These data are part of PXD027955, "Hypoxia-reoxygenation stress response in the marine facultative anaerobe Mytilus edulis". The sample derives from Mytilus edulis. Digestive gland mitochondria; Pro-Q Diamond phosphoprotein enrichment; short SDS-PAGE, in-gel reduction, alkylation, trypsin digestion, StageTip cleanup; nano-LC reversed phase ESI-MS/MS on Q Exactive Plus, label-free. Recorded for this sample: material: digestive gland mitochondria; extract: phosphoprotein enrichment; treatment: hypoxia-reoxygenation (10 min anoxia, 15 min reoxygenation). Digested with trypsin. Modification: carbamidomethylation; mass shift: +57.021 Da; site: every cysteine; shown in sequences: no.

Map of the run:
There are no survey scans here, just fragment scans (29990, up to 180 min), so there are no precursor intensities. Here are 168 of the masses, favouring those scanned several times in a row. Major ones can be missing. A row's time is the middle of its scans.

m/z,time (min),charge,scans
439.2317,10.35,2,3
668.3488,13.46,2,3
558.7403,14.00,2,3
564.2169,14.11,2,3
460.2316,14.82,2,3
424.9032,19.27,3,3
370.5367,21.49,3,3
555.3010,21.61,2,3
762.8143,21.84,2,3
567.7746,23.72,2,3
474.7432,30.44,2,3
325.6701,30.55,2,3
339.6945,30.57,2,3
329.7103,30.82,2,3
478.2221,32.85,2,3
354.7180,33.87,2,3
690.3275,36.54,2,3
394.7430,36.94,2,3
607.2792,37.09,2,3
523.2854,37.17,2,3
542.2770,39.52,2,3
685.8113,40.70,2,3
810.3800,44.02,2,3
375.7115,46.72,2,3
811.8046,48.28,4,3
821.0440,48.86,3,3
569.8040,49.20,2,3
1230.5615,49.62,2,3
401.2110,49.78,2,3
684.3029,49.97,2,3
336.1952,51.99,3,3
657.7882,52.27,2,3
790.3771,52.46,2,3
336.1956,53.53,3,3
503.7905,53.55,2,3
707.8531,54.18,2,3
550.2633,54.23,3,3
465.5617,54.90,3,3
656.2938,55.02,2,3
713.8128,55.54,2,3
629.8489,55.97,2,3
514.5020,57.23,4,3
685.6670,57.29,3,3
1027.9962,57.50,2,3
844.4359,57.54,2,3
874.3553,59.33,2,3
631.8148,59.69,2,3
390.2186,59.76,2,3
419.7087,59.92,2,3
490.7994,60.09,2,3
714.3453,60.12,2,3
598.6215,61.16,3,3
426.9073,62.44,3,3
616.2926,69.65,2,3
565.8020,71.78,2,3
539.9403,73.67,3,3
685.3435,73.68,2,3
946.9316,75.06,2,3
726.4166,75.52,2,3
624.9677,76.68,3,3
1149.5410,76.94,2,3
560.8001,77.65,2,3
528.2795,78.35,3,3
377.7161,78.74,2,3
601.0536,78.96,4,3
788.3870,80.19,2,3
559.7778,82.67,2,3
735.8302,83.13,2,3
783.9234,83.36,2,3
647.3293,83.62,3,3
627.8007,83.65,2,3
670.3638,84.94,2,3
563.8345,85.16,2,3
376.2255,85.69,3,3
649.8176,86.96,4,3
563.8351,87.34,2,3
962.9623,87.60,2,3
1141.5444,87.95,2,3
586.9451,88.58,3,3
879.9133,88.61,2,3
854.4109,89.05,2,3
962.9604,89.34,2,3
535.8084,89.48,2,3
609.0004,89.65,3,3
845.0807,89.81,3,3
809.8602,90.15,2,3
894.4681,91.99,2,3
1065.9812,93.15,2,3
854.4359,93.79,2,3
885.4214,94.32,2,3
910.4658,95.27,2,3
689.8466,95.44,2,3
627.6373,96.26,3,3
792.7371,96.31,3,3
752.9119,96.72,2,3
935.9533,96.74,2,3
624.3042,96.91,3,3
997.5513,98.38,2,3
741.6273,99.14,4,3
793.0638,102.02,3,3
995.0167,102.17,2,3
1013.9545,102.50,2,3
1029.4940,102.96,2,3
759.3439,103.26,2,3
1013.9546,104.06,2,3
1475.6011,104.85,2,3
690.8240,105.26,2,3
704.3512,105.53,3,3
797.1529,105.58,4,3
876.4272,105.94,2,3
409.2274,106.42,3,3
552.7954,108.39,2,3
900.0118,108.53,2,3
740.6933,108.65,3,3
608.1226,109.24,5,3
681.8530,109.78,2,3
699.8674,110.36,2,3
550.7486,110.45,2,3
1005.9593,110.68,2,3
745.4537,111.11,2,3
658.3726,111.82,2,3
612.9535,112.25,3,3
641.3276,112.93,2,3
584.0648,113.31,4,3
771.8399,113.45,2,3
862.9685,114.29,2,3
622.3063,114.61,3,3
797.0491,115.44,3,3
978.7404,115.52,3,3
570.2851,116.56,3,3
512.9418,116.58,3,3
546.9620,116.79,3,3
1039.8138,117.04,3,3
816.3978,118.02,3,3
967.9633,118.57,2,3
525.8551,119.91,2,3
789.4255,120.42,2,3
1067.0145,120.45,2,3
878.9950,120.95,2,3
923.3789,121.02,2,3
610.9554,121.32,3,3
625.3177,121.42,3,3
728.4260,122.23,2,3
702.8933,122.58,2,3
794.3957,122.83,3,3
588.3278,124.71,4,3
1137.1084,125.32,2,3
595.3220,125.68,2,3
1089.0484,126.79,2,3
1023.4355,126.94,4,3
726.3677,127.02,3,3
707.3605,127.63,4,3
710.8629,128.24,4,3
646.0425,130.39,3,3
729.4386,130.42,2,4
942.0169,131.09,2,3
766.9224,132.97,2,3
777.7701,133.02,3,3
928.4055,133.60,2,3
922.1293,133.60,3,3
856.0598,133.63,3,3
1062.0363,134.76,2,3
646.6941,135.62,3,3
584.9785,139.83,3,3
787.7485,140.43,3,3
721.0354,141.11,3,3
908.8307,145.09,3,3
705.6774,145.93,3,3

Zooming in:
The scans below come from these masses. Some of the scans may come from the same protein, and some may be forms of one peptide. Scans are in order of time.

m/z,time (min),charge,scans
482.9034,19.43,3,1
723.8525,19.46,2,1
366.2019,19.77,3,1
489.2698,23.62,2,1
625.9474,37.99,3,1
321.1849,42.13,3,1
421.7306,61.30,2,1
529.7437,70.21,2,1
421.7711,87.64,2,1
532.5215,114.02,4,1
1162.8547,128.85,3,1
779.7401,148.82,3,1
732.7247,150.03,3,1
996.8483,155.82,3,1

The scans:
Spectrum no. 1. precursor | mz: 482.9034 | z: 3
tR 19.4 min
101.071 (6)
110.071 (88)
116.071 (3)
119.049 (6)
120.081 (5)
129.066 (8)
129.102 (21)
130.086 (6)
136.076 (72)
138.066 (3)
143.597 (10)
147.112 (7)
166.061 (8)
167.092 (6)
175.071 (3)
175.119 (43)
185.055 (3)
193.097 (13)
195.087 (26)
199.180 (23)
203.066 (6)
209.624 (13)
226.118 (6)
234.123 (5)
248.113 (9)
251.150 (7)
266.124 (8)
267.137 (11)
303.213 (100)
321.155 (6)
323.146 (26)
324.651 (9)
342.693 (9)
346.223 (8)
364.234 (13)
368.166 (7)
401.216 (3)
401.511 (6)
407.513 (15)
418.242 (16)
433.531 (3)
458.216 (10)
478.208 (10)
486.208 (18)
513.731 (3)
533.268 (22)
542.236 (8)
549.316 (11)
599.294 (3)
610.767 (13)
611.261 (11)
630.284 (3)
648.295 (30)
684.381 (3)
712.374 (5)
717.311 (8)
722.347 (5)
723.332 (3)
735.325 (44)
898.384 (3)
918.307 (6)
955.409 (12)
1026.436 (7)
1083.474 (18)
Match: IIHGAGYSDDDKR
How sure: 99%
Other candidates: none found
Source protein: Guanine nucleotide-binding protein subunit alpha (MEDL_28336, A0A8S3S5V7)
Peak annotations:
- 303.213: y(2)
- 110.071: imm H
- 136.076: imm Y
- 735.325: y(6)
- 175.119: y(1)
- 648.295: y(5)
- 323.146: int HGAG
- 195.087: int HG
- 199.180: a(2)
- 533.268: y(4)
- 1083.474: y(10)
- 418.242: y(3)
- 407.513: y(11)(3+)
- 610.767: y(11)(2+)
- 364.234: b(3)
- 209.624: y(3)(2+)
- 955.409: y(8)
- 267.137: y(4)(2+)
- 549.316: b(6)
- 143.597: y(2)-NH3(2+)
- 478.208: y(8)(2+)
- 324.651: y(5)(2+)
- 542.236: y(10)(2+)
- 717.311: y(6)-H2O
- 129.066: int GA
- 266.124: int HGA
- 346.223: b(3)-H2O
- 251.150: int IH
- 368.166: y(6)(2+)
- 1026.436: y(9)
- 167.092: int HG-CO
- 101.071: int GA-CO
- 203.066: int SD
- 712.374: b(7)
- 630.284: y(5)-H2O
- 684.381: a(7)
- 401.216: y(3)-NH3
- 185.055: int SD-H2O
- 175.071: int SD-CO
- 513.731: y(9)(2+)
- 898.384: y(7)

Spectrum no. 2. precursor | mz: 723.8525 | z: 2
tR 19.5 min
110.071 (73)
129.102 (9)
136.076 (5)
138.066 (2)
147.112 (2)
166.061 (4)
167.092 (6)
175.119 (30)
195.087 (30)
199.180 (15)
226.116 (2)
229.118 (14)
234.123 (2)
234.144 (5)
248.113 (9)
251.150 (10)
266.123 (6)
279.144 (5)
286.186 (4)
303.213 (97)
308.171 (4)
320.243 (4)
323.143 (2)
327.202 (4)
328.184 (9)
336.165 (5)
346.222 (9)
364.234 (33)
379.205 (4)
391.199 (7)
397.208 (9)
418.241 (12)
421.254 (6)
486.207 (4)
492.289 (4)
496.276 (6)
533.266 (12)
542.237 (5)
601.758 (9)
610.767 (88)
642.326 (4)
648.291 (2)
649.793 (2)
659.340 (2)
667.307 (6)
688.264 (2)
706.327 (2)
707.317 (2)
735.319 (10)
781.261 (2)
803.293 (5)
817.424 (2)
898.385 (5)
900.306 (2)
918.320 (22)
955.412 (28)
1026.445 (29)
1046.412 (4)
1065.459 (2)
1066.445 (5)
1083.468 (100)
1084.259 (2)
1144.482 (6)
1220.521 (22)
Same neutral mass as scan 1, at another charge and at about the same time. Recurring here: scan 1's y(5), y(6), y(7), y(8), y(9), y(10), y(10)(2+) and y(11)(2+).
Match: IIHGAGYSDDDKR
How sure: 99%
Other candidates: none found
Source protein: Guanine nucleotide-binding protein subunit alpha (MEDL_28336, A0A8S3S5V7)
Peak annotations:
- 1083.468: y(10)
- 303.213: y(2)
- 610.767: y(11)(2+)
- 110.071: imm H
- 364.234: b(3)
- 175.119: y(1)
- 195.087: int HG
- 1026.445: y(9)
- 955.412: y(8)
- 1220.521: y(11)
- 199.180: a(2)
- 418.241: y(3)
- 533.266: y(4)
- 251.150: int IH
- 735.319: y(6)
- 346.222: b(3)-H2O
- 601.758: y(11)-H2O(2+)
- 391.199: b(8)-H2O(2+)
- 1144.482: b(11)
- 421.254: b(4)
- 167.092: int HG-CO
- 266.123: int HGA
- 667.307: y(12)(2+)
- 898.385: y(7)
- 136.076: imm Y
- 1066.445: y(10)-NH3
- 542.237: y(10)(2+)
- 492.289: b(5)
- 308.171: int IHG
- 286.186: y(2)-NH3
- 379.205: int IHGA
- 323.143: int HGAG
- 1065.459: y(10)-H2O
- 648.291: y(5)

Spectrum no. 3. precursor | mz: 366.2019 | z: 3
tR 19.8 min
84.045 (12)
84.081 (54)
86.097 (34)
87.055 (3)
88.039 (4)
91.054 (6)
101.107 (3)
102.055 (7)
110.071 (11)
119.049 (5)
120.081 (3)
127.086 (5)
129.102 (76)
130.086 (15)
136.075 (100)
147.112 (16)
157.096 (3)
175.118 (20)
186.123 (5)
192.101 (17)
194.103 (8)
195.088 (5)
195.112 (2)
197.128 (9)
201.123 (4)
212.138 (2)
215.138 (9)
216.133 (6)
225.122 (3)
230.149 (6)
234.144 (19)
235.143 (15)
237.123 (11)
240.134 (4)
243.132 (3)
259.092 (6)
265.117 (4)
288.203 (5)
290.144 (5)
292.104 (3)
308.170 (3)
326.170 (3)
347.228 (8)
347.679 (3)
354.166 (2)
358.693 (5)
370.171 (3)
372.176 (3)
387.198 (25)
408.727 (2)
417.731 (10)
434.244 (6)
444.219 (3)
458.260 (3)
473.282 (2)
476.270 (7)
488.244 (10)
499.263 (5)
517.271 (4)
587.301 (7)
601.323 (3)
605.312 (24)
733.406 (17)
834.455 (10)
Match: VYTKEELSK
How sure: 99%
Other candidates: none found
Source protein: Neuferricin,Neuferricin homolog (MEDL_1894, A0A8S3PXI8)
Peak annotations:
- 136.075: imm Y
- 129.102: y(1)-H2O
- 84.081: imm K-NH3
- 86.097: imm L/I
- 605.312: y(5)
- 234.144: y(2)
- 733.406: y(6)
- 147.112: y(1)
- 130.086: y(1)-NH3
- 235.143: a(2)
- 84.045: imm E-H2O
- 237.123: int YT-CO
- 417.731: y(7)(2+)
- 834.455: y(7)
- 215.138: int EL-CO
- 347.228: y(3)
- 476.270: y(4)
- 587.301: y(5)-H2O
- 102.055: imm E
- 230.149: int TK
- 259.092: int EE
- 216.133: y(2)-H2O
- 499.263: y(8)(2+)
- 358.693: y(6)-NH3(2+)
- 201.123: int LS
- 265.117: int YT
- 458.260: y(4)-H2O
- 372.176: int EEL
- 101.107: imm K
- 225.122: int EL-H2O
- 243.132: int EL
- 408.727: y(7)-H2O(2+)
- 354.166: int EEL-H2O
- 212.138: int TK-H2O

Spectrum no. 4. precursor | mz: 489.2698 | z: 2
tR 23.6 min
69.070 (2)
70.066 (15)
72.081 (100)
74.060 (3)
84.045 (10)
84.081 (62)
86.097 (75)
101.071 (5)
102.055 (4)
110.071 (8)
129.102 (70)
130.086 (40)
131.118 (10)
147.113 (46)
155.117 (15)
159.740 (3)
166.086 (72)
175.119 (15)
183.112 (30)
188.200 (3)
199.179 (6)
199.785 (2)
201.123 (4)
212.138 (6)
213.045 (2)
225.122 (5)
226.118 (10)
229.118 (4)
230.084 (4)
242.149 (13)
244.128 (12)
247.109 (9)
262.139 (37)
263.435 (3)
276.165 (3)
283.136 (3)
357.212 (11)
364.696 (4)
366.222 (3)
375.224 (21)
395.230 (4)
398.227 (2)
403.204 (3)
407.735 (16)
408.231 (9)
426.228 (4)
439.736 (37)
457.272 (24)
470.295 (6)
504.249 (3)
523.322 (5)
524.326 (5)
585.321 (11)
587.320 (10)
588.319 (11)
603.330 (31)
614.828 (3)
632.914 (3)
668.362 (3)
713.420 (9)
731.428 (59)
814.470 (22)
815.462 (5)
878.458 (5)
Match: VM[Oxidation]KDILDK
How sure: 99%
Other candidates: none found
Source protein: HSP90A (MEDL_57432, A0A8S3UNI6)
Peak annotations:
- 72.081: imm V
- 86.097: imm L/I
- 129.102: y(1)-H2O
- 84.081: imm K-NH3
- 731.428: y(6)
- 147.113: y(1)
- 130.086: y(1)-NH3
- 262.139: y(2)
- 439.736: y(7)(2+)
- 603.330: y(5)
- 183.112: b(2)-CH4SO
- 457.272: prec-CH4SO(2+)
- 814.470: y(7)-CH4SO
- 375.224: y(3)
- 407.735: y(7)-CH4SO(2+)
- 244.128: y(2)-H2O
- 585.321: y(5)-H2O
- 357.212: y(3)-H2O
- 247.109: b(2)
- 713.420: y(6)-H2O
- 470.295: y(4)-H2O
- 878.458: y(7)
- 201.123: int DI-CO
- 229.118: int DI
- 504.249: int M[Oxidation]KDI
- 366.222: y(6)(2+)

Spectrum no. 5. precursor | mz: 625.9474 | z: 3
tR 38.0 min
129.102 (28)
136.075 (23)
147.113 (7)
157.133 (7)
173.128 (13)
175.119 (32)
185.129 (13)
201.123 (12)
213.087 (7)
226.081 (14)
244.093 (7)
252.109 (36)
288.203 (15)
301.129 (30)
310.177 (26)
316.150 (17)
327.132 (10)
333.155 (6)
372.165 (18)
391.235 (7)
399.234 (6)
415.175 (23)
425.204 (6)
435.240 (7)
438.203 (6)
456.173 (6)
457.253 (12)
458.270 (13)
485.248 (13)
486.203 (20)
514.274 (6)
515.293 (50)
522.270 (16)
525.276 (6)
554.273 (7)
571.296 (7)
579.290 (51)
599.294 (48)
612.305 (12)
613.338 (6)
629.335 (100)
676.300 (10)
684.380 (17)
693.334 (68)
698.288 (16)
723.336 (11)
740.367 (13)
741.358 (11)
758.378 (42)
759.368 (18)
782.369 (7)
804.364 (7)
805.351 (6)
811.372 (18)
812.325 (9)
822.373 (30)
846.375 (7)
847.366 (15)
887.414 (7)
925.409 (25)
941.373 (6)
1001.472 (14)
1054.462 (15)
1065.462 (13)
Match: IAYHNPDNEENGSM[Oxidation]IR
How sure: 99%
Other candidates: none found
Source protein: Guanine nucleotide-binding protein subunit alpha (MEDL_28336, A0A8S3S5V7)
Peak annotations:
- 629.335: y(6)-CH4SO
- 693.334: y(6)
- 579.290: y(5)
- 515.293: y(5)-CH4SO
- 599.294: b(5)
- 758.378: y(7)-CH4SO
- 175.119: y(1)
- 822.373: y(7)
- 925.409: b(8)
- 136.075: imm Y
- 415.175: int YHN
- 372.165: int AYH
- 811.372: b(7)
- 522.270: y(4)
- 288.203: y(2)
- 1054.462: b(9)
- 485.248: b(4)
- 458.270: y(4)-CH4SO
- 185.129: b(2)
- 1065.462: y(9)
- 457.253: a(4)
- 327.132: int NPD
- 676.300: y(6)-NH3
- 157.133: a(2)
- 804.364: y(7)-H2O
- 435.240: y(3)
- 571.296: a(5)
- 456.173: int PDNE
- 805.351: y(7)-NH3

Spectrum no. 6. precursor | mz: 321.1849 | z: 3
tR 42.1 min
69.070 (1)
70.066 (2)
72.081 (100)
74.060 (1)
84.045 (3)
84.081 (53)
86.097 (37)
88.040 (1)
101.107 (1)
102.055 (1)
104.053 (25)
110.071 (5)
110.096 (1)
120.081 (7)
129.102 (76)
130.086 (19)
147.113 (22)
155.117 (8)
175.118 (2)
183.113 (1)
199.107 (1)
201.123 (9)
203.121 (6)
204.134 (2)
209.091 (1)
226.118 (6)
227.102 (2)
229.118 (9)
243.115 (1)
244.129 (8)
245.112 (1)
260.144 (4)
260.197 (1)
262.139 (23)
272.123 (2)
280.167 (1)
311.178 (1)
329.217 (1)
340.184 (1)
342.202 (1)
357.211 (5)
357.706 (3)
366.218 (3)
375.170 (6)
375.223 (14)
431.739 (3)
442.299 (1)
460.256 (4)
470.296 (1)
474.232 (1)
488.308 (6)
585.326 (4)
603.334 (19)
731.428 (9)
Compared with scan 4, this peptide measures about 15.99 Da lighter. Shared peaks include that scan's y(1), y(2), y(3), y(5), y(6) and y(6)(2+). Moved by the same mass, divided by the ion's charge: scan 4's y(7)(2+) to 431.739.
Match: VMKDILDK
How sure: 99%
Other candidates: none found
Source protein: HSP90A (MEDL_57432, A0A8S3UNI6)
Peak annotations:
- 72.081: imm V
- 129.102: y(1)-H2O
- 84.081: imm K-NH3
- 86.097: imm L/I
- 104.053: imm M
- 262.139: y(2)
- 147.113: y(1)
- 130.086: y(1)-NH3
- 603.334: y(5)
- 375.223: y(3)
- 731.428: y(6)
- 229.118: int DI
- 201.123: int DI-CO
- 244.129: y(2)-H2O
- 375.170: int MKD
- 203.121: a(2)
- 488.308: y(4)
- 357.211: y(3)-H2O
- 585.326: y(5)-H2O
- 260.144: int MK
- 357.706: y(6)-NH3(2+)
- 366.218: y(6)(2+)
- 431.739: y(7)(2+)
- 101.107: imm K
- 74.060: y(1)(2+)
- 245.112: y(2)-NH3
- 88.040: imm D
- 474.232: b(4)
- 470.296: y(4)-H2O
- 342.202: int DIL

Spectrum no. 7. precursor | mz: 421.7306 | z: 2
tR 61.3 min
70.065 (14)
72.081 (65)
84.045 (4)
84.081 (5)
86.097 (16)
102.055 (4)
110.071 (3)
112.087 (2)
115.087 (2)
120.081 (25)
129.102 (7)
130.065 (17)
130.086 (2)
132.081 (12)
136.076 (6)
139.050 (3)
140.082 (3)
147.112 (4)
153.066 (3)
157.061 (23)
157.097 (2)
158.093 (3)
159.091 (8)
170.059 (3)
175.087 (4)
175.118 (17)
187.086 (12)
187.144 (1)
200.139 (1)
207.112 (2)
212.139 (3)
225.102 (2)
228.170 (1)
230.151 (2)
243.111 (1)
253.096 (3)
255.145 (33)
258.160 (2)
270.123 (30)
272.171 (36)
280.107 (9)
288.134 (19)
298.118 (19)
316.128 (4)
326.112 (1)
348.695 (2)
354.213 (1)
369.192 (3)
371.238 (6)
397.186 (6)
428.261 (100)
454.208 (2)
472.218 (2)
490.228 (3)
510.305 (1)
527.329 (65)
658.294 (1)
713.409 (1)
Match: EWVGVPR
How sure: 99%
Other candidates: none found
Source protein: Neuferricin,Neuferricin homolog (MEDL_1894, A0A8S3PXI8)
Peak annotations:
- 428.261: y(4)
- 72.081: imm V
- 527.329: y(5)
- 272.171: y(2)
- 255.145: y(2)-NH3
- 288.134: a(2)
- 298.118: b(2)-H2O
- 175.118: y(1)
- 70.065: imm P
- 159.091: imm W
- 129.102: int VG-CO
- 397.186: b(3)-H2O
- 371.238: y(3)
- 84.045: imm E-H2O
- 316.128: b(2)
- 102.055: a(1)
- 158.093: y(1)-NH3
- 112.087: imm R-NH3
- 454.208: b(4)-H2O
- 157.097: int VG
- 348.695: y(6)-NH3(2+)
- 472.218: b(4)
- 510.305: y(5)-NH3
- 354.213: y(3)-NH3
- 713.409: y(6)

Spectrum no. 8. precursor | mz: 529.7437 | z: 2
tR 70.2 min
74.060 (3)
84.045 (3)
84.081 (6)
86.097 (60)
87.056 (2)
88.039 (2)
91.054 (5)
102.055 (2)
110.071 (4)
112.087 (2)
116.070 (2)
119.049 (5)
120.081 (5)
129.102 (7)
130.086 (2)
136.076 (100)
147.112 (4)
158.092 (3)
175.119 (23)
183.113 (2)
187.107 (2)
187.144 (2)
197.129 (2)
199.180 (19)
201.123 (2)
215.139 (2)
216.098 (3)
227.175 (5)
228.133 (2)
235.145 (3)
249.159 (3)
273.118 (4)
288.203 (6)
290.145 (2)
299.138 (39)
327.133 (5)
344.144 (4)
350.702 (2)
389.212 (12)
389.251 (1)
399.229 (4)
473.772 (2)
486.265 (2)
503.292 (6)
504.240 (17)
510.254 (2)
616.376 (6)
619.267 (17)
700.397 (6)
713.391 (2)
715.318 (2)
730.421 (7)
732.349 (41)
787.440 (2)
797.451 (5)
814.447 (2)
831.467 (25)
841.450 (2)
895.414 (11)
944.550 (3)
Match: YYLDDVDR
How sure: 99%
Other candidates: none found
Source protein: Guanine nucleotide-binding protein subunit alpha (MEDL_28336, A0A8S3S5V7)
Peak annotations:
- 136.076: imm Y
- 86.097: imm L/I
- 732.349: y(6)
- 299.138: a(2)
- 175.119: y(1)
- 504.240: y(4)
- 619.267: y(5)
- 389.212: y(3)
- 895.414: y(7)
- 327.133: b(2)
- 344.144: int LDD
- 273.118: y(2)-NH3
- 158.092: y(1)-NH3
- 290.145: y(2)
- 112.087: imm R-NH3
- 715.318: y(6)-NH3
- 88.039: imm D

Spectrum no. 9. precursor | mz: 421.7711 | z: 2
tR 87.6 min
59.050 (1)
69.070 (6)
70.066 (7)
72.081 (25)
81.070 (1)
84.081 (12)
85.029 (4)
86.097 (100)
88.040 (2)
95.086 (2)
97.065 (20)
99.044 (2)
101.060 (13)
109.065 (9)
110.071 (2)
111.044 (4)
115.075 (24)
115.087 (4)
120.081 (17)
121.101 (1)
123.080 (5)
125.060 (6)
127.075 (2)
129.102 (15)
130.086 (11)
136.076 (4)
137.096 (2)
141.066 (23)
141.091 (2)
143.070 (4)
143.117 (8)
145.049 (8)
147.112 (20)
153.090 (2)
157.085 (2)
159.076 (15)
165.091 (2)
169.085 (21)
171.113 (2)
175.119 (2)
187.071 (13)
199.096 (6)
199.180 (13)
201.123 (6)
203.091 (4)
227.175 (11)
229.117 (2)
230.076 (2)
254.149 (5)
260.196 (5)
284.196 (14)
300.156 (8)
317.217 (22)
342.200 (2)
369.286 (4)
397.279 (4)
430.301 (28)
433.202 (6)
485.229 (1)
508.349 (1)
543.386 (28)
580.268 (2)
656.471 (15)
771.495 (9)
Match: AIDILIGK
How sure: 40%
Other candidates: ADIILIGK (30%)
Source protein: Novel STAND NTPase 3 domain-containing protein (MEDL_21411, A0A8S3RCK7), if the peptide is right
Peak annotations (best match):
- 86.097: imm L/I
- 430.301: y(4)
- 543.386: y(5)
- 317.217: y(3)
- 147.112: y(1)
- 129.102: y(1)-H2O
- 284.196: int LIG
- 84.081: imm K-NH3
- 130.086: y(1)-NH3
- 771.495: y(7)
- 300.156: b(3)
- 397.279: int ILIG
- 88.040: imm D
- 342.200: int IDI

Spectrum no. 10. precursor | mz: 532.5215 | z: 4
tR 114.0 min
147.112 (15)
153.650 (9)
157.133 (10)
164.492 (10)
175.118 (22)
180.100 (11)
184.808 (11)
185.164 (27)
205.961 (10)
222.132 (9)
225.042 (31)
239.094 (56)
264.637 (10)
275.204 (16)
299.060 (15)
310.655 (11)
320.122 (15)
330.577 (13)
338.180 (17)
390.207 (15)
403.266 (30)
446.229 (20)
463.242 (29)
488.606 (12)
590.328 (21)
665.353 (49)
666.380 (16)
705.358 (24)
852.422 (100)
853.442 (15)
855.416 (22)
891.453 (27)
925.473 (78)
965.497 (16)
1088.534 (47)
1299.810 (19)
Match: IM[Oxidation]LSHLVDYFPEFDGAKK picked at isotope +1
How sure: 85%
Other candidates: none found
Source protein: Guanine nucleotide-binding protein subunit alpha (MEDL_28336, A0A8S3S5V7)
Peak annotations:
- 925.473: b(8)
- 665.353: y(6)
- 1088.534: b(9)
- 403.266: y(4)
- 463.242: b(8)(2+)
- 891.453: y(8)
- 446.229: y(8)(2+)
- 338.180: int LSH
- 275.204: y(2)
- 147.112: y(1)
- 320.122: int FDG

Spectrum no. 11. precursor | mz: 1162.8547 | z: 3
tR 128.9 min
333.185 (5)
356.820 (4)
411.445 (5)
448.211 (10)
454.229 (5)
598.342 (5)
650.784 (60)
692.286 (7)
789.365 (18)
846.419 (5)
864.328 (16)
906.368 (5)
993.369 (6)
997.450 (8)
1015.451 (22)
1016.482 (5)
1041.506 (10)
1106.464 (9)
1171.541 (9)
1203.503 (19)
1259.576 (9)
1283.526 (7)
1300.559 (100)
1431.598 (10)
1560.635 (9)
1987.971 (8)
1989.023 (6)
Match: LGLGIDEEDVPVEQTTTEEMPPLEGDEDDASR
How sure: 90%
Other candidates: none found
Source protein: HSP90A (MEDL_57432, A0A8S3UNI6)
Peak annotations:
- 1300.559: y(12)
- 650.784: y(12)(2+)
- 1203.503: y(11)
- 864.328: y(8)
- 1041.506: b(10)
- 1431.598: y(13)
- 448.211: y(4)
- 1560.635: y(14)
- 1106.464: y(10)
- 692.286: y(6)
- 1283.526: y(12)-NH3
- 993.369: y(9)
- 454.229: int PVEQ
- 333.185: y(3)

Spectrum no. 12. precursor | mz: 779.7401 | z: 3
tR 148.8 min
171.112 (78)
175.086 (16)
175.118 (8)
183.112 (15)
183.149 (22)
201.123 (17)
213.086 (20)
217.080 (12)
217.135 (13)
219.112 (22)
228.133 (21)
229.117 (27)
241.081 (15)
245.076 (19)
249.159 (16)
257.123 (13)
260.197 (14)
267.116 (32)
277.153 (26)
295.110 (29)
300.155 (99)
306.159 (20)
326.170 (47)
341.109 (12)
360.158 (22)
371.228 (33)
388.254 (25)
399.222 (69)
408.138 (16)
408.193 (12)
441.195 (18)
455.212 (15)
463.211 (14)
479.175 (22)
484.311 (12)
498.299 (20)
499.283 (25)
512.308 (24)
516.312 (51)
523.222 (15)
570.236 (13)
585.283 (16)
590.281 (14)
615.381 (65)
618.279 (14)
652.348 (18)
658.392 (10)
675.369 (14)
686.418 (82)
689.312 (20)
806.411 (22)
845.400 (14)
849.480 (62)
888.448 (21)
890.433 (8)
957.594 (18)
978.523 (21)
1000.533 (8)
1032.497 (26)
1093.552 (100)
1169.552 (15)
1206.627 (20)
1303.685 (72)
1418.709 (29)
Match: GLEVIYMIDPIDEYAVQQLK
How sure: 99%
Other candidates: none found
Source protein: HSP90A (MEDL_57432, A0A8S3UNI6)
Peak annotations:
- 1093.552: y(9)
- 300.155: b(3)
- 686.418: y(6)
- 171.112: b(2)
- 1303.685: y(11)
- 399.222: b(4)
- 615.381: y(5)
- 849.480: y(7)
- 516.312: y(4)
- 326.170: int IDP
- 371.228: y(3)-NH3
- 267.116: int YM-CO
- 295.110: int YM
- 1418.709: y(12)
- 229.117: int EV
- 277.153: int IY
- 499.283: y(4)-NH3
- 388.254: y(3)
- 512.308: b(5)
- 479.175: int DEYA
- 806.411: b(7)
- 360.158: int MID
- 978.523: y(8)
- 228.133: int VQ
- 1206.627: y(10)
- 689.312: int PIDEYA
- 498.299: y(4)-H2O
- 213.086: int DP
- 245.076: int DE
- 652.348: y(11)(2+)
- 441.195: int DPID
- 201.123: int EV-CO
- 249.159: int IY-CO
- 408.138: int DEY
- 523.222: int YMID
- 455.212: int PIDE
- 618.279: int PIDEY
- 260.197: y(2)
- 675.369: b(6)
- 257.123: int QQ
- 217.080: int DE-CO
- 408.193: int IYM
- 484.311: a(5)

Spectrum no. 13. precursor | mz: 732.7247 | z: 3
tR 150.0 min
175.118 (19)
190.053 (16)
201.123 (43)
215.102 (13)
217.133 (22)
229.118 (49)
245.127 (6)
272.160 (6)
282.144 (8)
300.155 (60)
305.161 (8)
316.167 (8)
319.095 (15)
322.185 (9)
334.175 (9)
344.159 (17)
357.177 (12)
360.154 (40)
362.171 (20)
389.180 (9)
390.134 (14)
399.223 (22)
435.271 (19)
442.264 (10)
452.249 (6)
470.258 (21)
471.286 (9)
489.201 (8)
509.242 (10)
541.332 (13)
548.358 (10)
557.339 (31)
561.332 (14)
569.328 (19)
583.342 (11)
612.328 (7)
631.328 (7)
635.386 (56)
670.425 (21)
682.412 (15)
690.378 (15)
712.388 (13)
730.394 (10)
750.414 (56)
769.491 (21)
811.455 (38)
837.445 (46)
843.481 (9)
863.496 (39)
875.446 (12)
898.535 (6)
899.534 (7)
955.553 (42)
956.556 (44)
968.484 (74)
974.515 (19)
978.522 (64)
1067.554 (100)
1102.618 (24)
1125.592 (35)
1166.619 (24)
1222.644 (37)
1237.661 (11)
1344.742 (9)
Match: VPTTGIIEYPFDLDSIIFR
How sure: 99%
Other candidates: none found
Source protein: Guanine nucleotide-binding protein subunit alpha (MEDL_28336, A0A8S3S5V7)
Peak annotations:
- 978.522: y(8)
- 300.155: int PTT
- 635.386: y(5)
- 750.414: y(6)
- 360.154: int PFD
- 863.496: y(7)
- 811.455: b(8)
- 1222.644: y(10)
- 1125.592: y(9)
- 399.223: b(4)
- 470.258: int PTTGI
- 435.271: y(3)
- 569.328: b(6)
- 974.515: b(9)
- 175.118: y(1)
- 682.412: b(7)
- 541.332: a(6)
- 357.177: int PTTG
- 583.342: int PTTGII
- 548.358: y(4)
- 322.185: y(2)
- 305.161: y(2)-NH3
- 282.144: int PTT-H2O
- 272.160: int TGI

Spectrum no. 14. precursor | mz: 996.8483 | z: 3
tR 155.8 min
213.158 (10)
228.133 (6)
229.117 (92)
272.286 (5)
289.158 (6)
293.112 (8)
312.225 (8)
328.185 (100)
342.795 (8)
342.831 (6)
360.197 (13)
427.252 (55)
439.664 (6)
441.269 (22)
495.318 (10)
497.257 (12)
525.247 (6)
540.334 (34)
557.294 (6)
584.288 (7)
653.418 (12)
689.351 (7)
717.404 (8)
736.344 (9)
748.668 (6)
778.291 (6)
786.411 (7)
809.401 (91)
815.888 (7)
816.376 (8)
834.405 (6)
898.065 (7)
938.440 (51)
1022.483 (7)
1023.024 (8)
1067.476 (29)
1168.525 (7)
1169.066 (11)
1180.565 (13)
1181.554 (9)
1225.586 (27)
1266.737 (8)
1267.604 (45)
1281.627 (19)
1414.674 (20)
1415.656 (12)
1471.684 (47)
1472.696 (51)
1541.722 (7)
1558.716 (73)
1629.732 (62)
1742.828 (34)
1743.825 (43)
Match: DLVVLLYETSLLASGFSLEEPQSHANR
How sure: 99%
Other candidates: none found
Source protein: HSP90A (MEDL_57432, A0A8S3UNI6)
Peak annotations:
- 328.185: b(3)
- 229.117: b(2)
- 809.401: y(7)
- 1558.716: y(14)
- 1629.732: y(15)
- 427.252: b(4)
- 1472.696: y(13) isotope
- 938.440: y(8)
- 1471.684: y(13)
- 1267.604: y(11)
- 1743.825: y(16) isotope
- 540.334: b(5)
- 1742.828: y(16)
- 1067.476: y(9)
- 1414.674: y(12)
- 1281.627: y(23)(2+)
- 360.197: y(3)
- 1180.565: y(10)
- 653.418: b(6)
- 497.257: y(4)
- 213.158: int LV
- 736.344: y(13)(2+)
- 293.112: int YE
- 312.225: int LVV
- 584.288: y(5)
- 1022.483: y(19)(2+)
- 289.158: y(2)
- 525.247: y(9)-H2O(2+)

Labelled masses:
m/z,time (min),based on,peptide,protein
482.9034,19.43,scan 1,IIHGAGYSDDDKR,Guanine nucleotide-binding protein subunit alpha (A0A8S3S5V7)
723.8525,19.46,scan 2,IIHGAGYSDDDKR,Guanine nucleotide-binding protein subunit alpha (A0A8S3S5V7)
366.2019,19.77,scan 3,VYTKEELSK,"Neuferricin,Neuferricin homolog (A0A8S3PXI8)"
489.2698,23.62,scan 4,VM[Oxidation]KDILDK,HSP90A (A0A8S3UNI6)
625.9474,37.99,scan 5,IAYHNPDNEENGSM[Oxidation]IR,Guanine nucleotide-binding protein subunit alpha (A0A8S3S5V7)
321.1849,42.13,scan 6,VMKDILDK,HSP90A (A0A8S3UNI6)
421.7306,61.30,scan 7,EWVGVPR,"Neuferricin,Neuferricin homolog (A0A8S3PXI8)"
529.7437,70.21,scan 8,YYLDDVDR,Guanine nucleotide-binding protein subunit alpha (A0A8S3S5V7)
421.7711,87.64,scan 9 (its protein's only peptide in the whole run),AIDILIGK (only a guess),"Novel STAND NTPase 3 domain-containing protein (A0A8S3RCK7), if the peptide is right (rests on one peptide)"
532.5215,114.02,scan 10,IM[Oxidation]LSHLVDYFPEFDGAKK picked at isotope +1,Guanine nucleotide-binding protein subunit alpha (A0A8S3S5V7)
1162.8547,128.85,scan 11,LGLGIDEEDVPVEQTTTEEMPPLEGDEDDASR,HSP90A (A0A8S3UNI6)
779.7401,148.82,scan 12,GLEVIYMIDPIDEYAVQQLK,HSP90A (A0A8S3UNI6)
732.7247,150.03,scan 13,VPTTGIIEYPFDLDSIIFR,Guanine nucleotide-binding protein subunit alpha (A0A8S3S5V7)
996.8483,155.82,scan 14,DLVVLLYETSLLASGFSLEEPQSHANR,HSP90A (A0A8S3UNI6)

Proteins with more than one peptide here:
- Scans 1, 2, 5, 8, 10 and 13: 5 peptides of Guanine nucleotide-binding protein subunit alpha (MEDL_28336, A0A8S3S5V7). These scans cover residues 57-69, 95-110, 155-162, 180-198 and 279-296 of its 367 residues.
- Scans 3 and 7: 2 peptides of Neuferricin,Neuferricin homolog (MEDL_1894, A0A8S3PXI8). These scans cover residues 60-68 and 221-227 of its 285 residues.
- Scans 4, 6, 11, 12 and 14: 4 peptides of HSP90A (MEDL_57432, A0A8S3UNI6). These scans cover residues 764-783, 823-830, 910-936 and 943-974 of its 979 residues.